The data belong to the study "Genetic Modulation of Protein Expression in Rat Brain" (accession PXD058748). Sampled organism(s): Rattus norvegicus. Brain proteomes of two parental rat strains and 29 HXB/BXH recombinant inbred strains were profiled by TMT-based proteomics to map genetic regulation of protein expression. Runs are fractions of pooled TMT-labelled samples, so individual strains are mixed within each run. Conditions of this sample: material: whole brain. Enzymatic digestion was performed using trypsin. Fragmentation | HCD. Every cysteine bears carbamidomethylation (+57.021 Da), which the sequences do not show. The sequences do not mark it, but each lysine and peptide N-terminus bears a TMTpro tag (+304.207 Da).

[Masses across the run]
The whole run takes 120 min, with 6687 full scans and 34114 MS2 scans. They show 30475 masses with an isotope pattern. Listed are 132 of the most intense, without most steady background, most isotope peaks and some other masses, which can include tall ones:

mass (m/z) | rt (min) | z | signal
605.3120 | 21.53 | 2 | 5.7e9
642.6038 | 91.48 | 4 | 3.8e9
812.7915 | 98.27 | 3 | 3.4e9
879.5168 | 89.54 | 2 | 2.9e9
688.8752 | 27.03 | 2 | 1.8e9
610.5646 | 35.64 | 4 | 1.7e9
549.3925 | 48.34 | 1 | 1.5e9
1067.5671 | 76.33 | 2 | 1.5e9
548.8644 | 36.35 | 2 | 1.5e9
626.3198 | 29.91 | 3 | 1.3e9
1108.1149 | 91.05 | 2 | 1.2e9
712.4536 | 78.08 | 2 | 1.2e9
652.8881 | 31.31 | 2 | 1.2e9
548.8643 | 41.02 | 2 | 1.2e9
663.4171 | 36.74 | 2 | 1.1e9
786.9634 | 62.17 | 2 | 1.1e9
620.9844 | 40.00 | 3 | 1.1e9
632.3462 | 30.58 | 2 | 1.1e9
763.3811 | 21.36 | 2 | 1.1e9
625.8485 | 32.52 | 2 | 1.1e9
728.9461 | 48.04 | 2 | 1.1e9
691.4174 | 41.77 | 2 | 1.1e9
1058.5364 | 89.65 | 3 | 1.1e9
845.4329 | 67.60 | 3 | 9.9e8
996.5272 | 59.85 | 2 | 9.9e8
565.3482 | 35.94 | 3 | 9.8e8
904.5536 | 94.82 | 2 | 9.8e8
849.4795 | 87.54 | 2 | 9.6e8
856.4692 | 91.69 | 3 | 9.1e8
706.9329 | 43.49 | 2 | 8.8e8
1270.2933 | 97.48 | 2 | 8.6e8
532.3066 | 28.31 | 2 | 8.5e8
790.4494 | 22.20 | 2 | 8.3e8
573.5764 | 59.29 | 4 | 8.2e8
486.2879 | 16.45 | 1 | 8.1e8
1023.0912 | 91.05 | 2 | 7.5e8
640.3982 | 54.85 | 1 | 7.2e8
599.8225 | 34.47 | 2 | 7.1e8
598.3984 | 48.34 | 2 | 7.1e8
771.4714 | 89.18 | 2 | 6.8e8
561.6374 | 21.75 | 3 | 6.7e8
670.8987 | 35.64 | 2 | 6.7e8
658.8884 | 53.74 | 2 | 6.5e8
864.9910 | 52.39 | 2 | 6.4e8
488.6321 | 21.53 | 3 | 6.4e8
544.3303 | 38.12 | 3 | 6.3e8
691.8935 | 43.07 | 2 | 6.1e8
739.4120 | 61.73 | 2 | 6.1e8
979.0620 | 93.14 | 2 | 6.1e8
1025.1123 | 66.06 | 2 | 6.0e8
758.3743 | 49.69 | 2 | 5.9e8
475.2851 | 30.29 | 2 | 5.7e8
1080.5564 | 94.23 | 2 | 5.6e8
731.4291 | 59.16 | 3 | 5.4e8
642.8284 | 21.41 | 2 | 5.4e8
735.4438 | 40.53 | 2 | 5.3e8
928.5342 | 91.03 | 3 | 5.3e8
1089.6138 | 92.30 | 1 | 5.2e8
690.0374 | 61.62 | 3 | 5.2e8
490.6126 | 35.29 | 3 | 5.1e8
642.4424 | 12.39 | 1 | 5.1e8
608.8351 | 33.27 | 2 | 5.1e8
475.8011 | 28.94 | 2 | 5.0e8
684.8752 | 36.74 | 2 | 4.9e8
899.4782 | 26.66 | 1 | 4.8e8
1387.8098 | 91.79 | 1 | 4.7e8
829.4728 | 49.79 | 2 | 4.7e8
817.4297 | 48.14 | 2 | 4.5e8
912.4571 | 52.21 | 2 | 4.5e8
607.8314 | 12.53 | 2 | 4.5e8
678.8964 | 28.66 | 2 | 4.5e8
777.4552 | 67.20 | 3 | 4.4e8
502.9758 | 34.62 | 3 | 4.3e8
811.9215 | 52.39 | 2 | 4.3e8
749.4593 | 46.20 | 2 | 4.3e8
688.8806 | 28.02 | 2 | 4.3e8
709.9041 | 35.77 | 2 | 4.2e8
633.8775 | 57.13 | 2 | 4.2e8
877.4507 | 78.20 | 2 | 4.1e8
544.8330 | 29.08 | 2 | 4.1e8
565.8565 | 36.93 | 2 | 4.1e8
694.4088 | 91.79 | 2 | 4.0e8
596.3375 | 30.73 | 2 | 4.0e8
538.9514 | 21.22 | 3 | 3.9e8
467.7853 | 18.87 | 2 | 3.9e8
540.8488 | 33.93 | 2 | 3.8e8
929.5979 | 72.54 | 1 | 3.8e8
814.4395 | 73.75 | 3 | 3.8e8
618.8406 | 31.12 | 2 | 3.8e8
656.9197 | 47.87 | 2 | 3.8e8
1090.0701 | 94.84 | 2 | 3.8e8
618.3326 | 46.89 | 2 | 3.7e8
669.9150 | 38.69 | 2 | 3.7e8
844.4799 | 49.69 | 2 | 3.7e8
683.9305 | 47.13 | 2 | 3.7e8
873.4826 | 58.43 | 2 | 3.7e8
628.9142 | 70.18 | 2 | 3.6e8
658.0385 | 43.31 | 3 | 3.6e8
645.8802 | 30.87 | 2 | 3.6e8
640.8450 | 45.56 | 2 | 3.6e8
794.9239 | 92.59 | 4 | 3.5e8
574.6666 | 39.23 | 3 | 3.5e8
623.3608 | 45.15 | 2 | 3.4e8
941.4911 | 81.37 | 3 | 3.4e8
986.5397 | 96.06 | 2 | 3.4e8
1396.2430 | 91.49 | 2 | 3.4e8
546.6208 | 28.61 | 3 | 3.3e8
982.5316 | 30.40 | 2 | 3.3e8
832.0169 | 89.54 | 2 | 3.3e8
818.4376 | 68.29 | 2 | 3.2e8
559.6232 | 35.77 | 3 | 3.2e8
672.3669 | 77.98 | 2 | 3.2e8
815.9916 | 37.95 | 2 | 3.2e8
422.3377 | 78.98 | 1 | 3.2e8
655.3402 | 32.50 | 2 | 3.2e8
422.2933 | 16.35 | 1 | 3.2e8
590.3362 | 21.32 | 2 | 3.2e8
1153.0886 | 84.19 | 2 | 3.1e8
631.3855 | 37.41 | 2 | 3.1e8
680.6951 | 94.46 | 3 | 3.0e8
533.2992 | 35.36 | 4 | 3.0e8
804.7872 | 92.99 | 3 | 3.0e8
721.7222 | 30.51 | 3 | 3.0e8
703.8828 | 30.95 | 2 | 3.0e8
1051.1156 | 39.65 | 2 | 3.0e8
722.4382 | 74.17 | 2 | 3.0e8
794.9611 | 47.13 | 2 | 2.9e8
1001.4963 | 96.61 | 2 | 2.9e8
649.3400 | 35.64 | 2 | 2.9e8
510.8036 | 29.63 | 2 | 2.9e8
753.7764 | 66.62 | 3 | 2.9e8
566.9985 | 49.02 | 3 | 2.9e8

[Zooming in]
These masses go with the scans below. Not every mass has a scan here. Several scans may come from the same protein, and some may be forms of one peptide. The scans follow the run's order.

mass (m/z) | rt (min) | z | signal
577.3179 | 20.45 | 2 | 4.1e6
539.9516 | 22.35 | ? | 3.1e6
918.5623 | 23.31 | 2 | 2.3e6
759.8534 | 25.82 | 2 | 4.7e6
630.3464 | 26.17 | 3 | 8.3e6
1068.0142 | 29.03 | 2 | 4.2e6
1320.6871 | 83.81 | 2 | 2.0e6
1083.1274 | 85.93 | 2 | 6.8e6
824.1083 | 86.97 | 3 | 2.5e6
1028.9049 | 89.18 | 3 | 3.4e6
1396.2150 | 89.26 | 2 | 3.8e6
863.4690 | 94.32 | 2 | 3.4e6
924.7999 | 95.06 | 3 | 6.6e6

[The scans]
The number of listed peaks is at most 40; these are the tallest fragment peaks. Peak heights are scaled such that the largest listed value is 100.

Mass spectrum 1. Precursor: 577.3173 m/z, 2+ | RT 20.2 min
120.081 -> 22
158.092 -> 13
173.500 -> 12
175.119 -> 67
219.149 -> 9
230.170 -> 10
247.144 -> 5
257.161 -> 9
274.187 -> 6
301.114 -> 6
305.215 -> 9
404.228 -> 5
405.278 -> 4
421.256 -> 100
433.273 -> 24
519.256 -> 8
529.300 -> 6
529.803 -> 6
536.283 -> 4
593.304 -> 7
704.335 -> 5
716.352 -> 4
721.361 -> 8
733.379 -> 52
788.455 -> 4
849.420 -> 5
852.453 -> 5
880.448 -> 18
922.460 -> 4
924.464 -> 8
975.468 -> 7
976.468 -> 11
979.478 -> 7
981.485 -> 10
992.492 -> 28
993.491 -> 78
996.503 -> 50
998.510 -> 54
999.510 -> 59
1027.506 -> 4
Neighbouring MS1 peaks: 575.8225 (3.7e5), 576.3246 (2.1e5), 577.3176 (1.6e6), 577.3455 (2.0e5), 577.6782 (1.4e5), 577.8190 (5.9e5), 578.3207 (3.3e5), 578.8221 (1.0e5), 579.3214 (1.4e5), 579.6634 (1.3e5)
Assignment: QQGDFVR (confidence 0.99)
Peaks accounted for: 421.256 = y3, 175.119 = y1, 733.379 = b4, 433.273 = b1, 120.081 = imm. F, 880.448 = b5, 158.092 = y1-17, 305.215 = tag ion, 219.149 = FV-28 internal, 257.161 = y2-17, 721.361 = y6, 519.256 = y4-17, 593.304 = y5, 274.187 = y2, 301.114 = QGD internal, 704.335 = y6-17, 247.144 = FV internal, 852.453 = a5, 404.228 = y3-17, 716.352 = b4-17, 405.278 = a1, 536.283 = y4

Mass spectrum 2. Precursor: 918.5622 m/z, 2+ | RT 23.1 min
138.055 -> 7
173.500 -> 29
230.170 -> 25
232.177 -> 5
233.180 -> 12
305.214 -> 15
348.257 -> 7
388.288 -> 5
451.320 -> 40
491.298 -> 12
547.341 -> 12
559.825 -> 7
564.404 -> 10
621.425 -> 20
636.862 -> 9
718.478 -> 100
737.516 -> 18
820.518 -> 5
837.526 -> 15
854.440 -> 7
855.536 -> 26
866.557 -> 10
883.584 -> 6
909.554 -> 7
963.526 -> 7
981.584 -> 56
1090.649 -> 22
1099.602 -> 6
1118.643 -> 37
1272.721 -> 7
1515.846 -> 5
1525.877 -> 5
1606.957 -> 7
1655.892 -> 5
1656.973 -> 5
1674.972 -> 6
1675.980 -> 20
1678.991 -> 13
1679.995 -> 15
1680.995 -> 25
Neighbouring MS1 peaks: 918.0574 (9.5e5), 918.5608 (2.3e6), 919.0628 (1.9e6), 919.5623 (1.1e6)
Assignment: KEDHPGIK (confidence 0.99)
Peaks accounted for: 718.478 = y4, 981.584 = b3, 451.320 = y1, 1118.643 = b4, 855.536 = y5, 1090.649 = a4, 621.425 = y3, 737.516 = b1, 305.214 = tag ion, 564.404 = y2, 866.557 = b2, 636.862 = b6(2+), 909.554 = prec-18(2+), 559.825 = b4(2+), 1272.721 = b6, 1099.602 = y7

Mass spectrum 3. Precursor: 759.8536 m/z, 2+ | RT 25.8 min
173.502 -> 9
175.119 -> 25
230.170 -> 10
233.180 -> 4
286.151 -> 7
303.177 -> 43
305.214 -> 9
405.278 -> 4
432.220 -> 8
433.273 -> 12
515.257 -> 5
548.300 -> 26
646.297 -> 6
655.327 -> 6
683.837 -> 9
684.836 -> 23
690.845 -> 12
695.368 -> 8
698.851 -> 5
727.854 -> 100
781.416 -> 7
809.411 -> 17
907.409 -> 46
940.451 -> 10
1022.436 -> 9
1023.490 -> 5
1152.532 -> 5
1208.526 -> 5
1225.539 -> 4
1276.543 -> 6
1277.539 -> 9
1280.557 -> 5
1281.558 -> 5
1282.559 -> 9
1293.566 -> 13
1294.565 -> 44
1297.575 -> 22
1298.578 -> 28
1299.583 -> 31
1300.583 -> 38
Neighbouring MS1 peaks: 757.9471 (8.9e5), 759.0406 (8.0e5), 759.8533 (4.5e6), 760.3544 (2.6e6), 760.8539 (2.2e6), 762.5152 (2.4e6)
Assignment: QDFNMM[+15.9949]EQR (confidence 0.90); else QDFNM[+15.9949]MEQR (confidence 0.10)
Same sequence; the site is what is uncertain.
Peaks accounted for (first sequence): 727.854 = prec-64(2+), 907.409 = y7-64, 303.177 = y2, 548.300 = b2, 175.119 = y1, 809.411 = b4, 433.273 = b1, 940.451 = b5, 305.214 = tag ion, 1022.436 = y8-64, 695.368 = b3, 432.220 = y3, 286.151 = y2-17, 781.416 = a4, 646.297 = y5-64, 515.257 = y4-64, 1152.532 = b7-64, 1023.490 = b6-64, 405.278 = a1

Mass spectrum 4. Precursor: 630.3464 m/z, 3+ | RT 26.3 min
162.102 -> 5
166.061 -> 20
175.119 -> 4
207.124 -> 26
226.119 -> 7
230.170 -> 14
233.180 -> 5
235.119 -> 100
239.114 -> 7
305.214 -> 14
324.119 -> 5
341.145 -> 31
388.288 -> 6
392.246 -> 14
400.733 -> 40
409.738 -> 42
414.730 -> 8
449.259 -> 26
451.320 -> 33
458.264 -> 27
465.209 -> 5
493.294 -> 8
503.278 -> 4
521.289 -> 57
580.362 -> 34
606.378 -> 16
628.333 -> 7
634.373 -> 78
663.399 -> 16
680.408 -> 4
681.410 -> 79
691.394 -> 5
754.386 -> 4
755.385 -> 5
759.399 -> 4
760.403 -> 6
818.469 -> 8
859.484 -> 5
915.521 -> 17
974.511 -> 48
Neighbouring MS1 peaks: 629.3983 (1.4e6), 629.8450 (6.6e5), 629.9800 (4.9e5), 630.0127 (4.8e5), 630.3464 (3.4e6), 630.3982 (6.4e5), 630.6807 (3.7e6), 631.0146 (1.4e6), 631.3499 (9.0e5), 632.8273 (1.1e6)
Assignment: SELPQDPHTEK (confidence 0.99)
Peaks accounted for: 235.119 = PH internal, 681.410 = y3, 634.373 = b3, 521.289 = b2, 974.511 = b6, 409.738 = y4(2+), 400.733 = y4-18(2+), 580.362 = y2, 451.320 = y1, 341.145 = PQD internal, 458.264 = y5(2+), 449.259 = y5-18(2+), 207.124 = PH-28 internal, 915.521 = y5, 663.399 = y3-18, 606.378 = a3, 392.246 = b1, 305.214 = tag ion, 818.469 = y4, 493.294 = a2, 239.114 = HT internal, 226.119 = PQ internal, 628.333 = y8(2+), 859.484 = b5, 465.209 = PHTE internal, 503.278 = b2-18

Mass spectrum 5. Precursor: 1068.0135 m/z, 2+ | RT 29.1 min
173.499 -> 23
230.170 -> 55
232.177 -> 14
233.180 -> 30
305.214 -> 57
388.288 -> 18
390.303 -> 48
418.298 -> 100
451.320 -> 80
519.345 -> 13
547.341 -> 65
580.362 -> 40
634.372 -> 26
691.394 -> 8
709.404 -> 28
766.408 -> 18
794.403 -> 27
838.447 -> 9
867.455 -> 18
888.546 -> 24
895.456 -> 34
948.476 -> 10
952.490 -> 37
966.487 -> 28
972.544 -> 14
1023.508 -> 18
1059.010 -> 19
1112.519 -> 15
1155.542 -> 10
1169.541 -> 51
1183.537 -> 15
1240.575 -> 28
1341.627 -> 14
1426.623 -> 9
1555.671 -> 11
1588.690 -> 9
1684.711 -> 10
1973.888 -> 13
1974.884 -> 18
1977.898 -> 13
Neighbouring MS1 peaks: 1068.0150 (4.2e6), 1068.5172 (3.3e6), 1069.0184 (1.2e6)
Assignment: LESCTAGCGGEEEK (confidence 0.99)
Peaks accounted for: 418.298 = b1, 451.320 = y1, 547.341 = b2, 305.214 = tag ion, 1169.541 = y8, 390.303 = a1, 580.362 = y2, 952.490 = y6, 895.456 = b5, 709.404 = y3, 966.487 = b6, 794.403 = b4, 634.372 = b3, 1059.010 = prec-18(2+), 867.455 = a5, 766.408 = a4, 1023.508 = b7, 1112.519 = y7, 1183.537 = b8, 1341.627 = y10, 519.345 = a2, 1555.671 = b12, 1684.711 = b13, 1155.542 = a8, 948.476 = b6-18, 1426.623 = b11, 1588.690 = y12, 838.447 = y4, 691.394 = y3-18

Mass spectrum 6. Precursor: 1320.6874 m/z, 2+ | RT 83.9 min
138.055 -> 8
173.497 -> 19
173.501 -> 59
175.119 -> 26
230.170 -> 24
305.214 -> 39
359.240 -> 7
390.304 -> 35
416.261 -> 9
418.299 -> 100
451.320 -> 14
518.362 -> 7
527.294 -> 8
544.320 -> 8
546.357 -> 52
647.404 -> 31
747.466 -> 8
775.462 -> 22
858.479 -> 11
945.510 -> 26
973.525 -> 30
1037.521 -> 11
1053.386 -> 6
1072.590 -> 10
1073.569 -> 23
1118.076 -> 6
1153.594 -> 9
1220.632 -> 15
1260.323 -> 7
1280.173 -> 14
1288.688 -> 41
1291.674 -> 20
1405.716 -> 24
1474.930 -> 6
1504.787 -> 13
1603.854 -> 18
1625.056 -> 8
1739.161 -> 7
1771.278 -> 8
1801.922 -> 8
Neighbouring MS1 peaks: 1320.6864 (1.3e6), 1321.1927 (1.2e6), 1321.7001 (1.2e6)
Assignment: IQTQM[+15.9949]DVVNAFQSGGSIQGALR (confidence 0.99)
Peaks accounted for: 418.299 = b1, 546.357 = b2, 1288.688 = prec-64(2+), 305.214 = tag ion, 390.304 = a1, 647.404 = b3, 973.525 = b6-64, 945.510 = y10, 175.119 = y1, 1405.716 = y14, 1073.569 = y11, 775.462 = b4, 1291.674 = y13, 1603.854 = y16, 1220.632 = y12, 1504.787 = y15, 1037.521 = b6, 858.479 = y9, 1072.590 = b7-64, 416.261 = y4, 747.466 = a4, 544.320 = y5, 1801.922 = y18-64, 527.294 = y5-17, 518.362 = a2, 359.240 = y3

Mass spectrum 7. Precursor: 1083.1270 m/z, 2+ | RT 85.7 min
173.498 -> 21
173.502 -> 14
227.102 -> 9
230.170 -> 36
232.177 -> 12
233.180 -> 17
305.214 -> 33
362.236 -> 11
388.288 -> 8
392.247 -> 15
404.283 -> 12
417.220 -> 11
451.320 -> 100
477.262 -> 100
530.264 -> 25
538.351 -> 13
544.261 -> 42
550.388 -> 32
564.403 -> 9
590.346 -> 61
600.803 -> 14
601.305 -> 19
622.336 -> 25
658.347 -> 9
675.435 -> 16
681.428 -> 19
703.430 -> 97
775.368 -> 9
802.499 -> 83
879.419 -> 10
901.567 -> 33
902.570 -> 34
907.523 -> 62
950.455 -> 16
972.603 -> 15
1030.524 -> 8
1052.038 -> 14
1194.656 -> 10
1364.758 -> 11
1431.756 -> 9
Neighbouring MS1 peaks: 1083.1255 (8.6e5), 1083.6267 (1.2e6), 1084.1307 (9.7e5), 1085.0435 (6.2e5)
Assignment: GDILVVATGQPEMVK (confidence 0.99)
Peaks accounted for: 451.320 = y1, 477.262 = b2, 703.430 = b4, 802.499 = b5, 907.523 = y5, 590.346 = b3, 902.570 = b6 isotope, 901.567 = b6, 305.214 = tag ion, 550.388 = y2, 681.428 = y3, 675.435 = a4, 972.603 = b7, 362.236 = b1, 227.102 = PE internal

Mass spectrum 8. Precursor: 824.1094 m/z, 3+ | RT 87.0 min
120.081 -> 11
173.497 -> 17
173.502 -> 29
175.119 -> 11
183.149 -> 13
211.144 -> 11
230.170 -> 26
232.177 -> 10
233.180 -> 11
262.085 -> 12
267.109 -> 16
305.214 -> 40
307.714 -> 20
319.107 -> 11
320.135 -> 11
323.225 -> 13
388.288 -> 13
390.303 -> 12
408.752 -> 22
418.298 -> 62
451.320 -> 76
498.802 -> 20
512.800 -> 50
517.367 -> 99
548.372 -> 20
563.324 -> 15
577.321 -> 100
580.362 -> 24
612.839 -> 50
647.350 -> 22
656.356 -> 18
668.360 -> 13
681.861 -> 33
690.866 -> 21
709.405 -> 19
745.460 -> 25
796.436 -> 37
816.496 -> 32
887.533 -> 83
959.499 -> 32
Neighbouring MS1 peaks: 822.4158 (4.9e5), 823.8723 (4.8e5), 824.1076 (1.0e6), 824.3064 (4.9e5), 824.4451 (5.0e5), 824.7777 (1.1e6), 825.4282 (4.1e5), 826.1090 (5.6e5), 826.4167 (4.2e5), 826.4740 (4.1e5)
Assignment: LVPMAAHEASSLYSEEK (confidence 0.99)
Peaks accounted for: 577.321 = b8(2+), 517.367 = b2, 887.533 = b6, 451.320 = y1, 418.298 = b1, 612.839 = b9(2+), 512.800 = b7(2+), 305.214 = tag ion, 796.436 = y4, 959.499 = y5, 816.496 = b5, 745.460 = b4, 580.362 = y2, 647.350 = b10-18(2+), 690.866 = b11-18(2+), 709.405 = y3, 656.356 = b10(2+), 267.109 = HE internal, 390.303 = a1

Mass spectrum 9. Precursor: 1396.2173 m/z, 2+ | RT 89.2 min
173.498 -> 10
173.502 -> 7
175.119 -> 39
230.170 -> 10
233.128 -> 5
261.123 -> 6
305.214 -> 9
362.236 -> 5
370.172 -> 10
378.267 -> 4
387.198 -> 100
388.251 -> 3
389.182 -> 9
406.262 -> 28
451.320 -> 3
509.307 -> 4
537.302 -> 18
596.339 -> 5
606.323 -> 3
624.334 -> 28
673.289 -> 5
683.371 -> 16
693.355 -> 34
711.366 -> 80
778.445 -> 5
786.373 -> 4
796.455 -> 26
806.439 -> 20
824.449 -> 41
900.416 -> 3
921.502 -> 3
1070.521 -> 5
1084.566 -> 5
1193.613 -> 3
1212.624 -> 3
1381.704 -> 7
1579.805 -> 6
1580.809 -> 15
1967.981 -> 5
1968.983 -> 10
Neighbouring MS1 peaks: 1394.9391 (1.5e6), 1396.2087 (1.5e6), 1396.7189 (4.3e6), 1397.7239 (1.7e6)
Assignment: TMSSIPYQPTPTLGLNLGNDPDR (confidence 0.99)
Peaks accounted for: 387.198 = y3, 711.366 = b4, 824.449 = b5, 175.119 = y1, 693.355 = b4-18, 406.262 = b1, 624.334 = b3, 796.455 = a5, 806.439 = b5-18, 537.302 = b2, 683.371 = a4, 1968.983 = y18 isotope, 370.172 = y3-17, 305.214 = tag ion, 389.182 = PYQ internal, 1381.704 = y13, 1579.805 = y15, 261.123 = PY internal, 596.339 = a3, 673.289 = y6, 1070.521 = y10, 1967.981 = y18, 1084.566 = b7, 233.128 = PY-28 internal, 378.267 = a1, 509.307 = a2, 786.373 = y7, 1212.624 = b8, 606.323 = b3-18, 900.416 = y8, 921.502 = b6

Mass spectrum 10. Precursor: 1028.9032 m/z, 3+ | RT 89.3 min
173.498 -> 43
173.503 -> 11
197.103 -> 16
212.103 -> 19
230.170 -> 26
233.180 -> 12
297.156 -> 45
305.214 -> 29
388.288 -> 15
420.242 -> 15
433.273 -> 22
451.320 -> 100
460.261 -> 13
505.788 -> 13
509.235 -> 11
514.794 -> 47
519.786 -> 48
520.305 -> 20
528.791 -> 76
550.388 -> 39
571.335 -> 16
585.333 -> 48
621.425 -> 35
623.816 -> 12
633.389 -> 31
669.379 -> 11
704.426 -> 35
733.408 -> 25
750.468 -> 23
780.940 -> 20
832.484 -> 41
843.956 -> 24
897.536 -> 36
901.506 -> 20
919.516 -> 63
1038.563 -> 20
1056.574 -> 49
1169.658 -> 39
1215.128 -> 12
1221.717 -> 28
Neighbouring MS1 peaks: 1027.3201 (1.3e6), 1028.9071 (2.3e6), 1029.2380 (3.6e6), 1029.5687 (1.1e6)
Assignment: QSLAQSHLPAQPDVSPNIFEAVK (confidence 0.99)
Peaks accounted for: 451.320 = y1, 528.791 = b7(2+), 919.516 = b6, 1056.574 = b7, 519.786 = b7-18(2+), 585.333 = b8(2+), 297.156 = PAQ internal, 832.484 = b5, 1169.658 = b8, 550.388 = y2, 897.536 = y5, 621.425 = y3, 704.426 = b4, 633.389 = b3, 305.214 = tag ion, 1221.717 = y8, 733.408 = b11(2+), 750.468 = y4, 433.273 = b1, 520.305 = b2, 1038.563 = b7-18, 901.506 = b6-18, 212.103 = PN internal, 669.379 = b10(2+), 509.235 = PAQPD internal

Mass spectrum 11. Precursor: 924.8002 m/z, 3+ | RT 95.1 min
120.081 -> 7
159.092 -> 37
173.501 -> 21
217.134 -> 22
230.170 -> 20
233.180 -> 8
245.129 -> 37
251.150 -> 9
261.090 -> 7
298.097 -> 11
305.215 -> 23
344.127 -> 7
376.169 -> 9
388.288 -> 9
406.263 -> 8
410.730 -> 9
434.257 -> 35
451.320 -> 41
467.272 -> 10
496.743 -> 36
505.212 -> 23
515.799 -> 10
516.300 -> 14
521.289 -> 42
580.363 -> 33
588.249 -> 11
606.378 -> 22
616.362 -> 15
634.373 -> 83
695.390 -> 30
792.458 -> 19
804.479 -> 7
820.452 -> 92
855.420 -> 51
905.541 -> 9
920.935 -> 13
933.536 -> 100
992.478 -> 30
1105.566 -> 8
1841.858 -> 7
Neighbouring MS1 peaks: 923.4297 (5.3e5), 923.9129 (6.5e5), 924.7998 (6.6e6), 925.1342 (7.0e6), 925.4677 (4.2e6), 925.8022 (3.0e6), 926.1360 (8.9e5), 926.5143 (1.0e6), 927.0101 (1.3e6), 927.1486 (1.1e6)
Assignment: ESIWLPFMETELHCDEK (confidence 0.99)
Peaks accounted for: 933.536 = b5, 820.452 = b4, 634.373 = b3, 855.420 = y4, 521.289 = b2, 451.320 = y1, 159.092 = imm. W, 245.129 = PF internal, 496.743 = y5(2+), 434.257 = b1, 580.363 = y2, 695.390 = y3, 992.478 = y5, 305.215 = tag ion, 505.212 = PFME internal, 217.134 = PF-28 internal, 606.378 = a3, 792.458 = a4, 616.362 = b3-18, 298.097 = HC internal, 376.169 = PFM internal, 251.150 = LH internal, 905.541 = a5, 1105.566 = y6, 406.263 = a1, 120.081 = imm. F, 261.090 = ME internal

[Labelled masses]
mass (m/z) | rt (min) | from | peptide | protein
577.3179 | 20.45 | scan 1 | QQGDFVR | Gars1
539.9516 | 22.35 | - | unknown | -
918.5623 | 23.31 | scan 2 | KEDHPGIK | Gsto1
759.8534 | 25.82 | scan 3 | QDFNMM[+15.9949]EQR (site uncertain) | Add3
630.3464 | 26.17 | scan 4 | SELPQDPHTEK | Ppp2r5c
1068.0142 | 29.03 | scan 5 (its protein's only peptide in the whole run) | LESCTAGCGGEEEK | Osbp2 (rests on one peptide)
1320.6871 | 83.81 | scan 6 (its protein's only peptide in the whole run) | IQTQM[+15.9949]DVVNAFQSGGSIQGALR | Atp2b1 (or a close relative) (rests on one peptide)
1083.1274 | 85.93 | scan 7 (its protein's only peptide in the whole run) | GDILVVATGQPEMVK | Mthfd1 (rests on one peptide)
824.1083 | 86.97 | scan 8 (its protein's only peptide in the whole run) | LVPMAAHEASSLYSEEK | Ptpn23 (rests on one peptide)
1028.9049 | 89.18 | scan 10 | QSLAQSHLPAQPDVSPNIFEAVK | Cit
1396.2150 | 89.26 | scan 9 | TMSSIPYQPTPTLGLNLGNDPDR | Grid2
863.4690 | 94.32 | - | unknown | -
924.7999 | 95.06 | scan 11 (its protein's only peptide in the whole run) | ESIWLPFMETELHCDEK | Rbbp9 (rests on one peptide)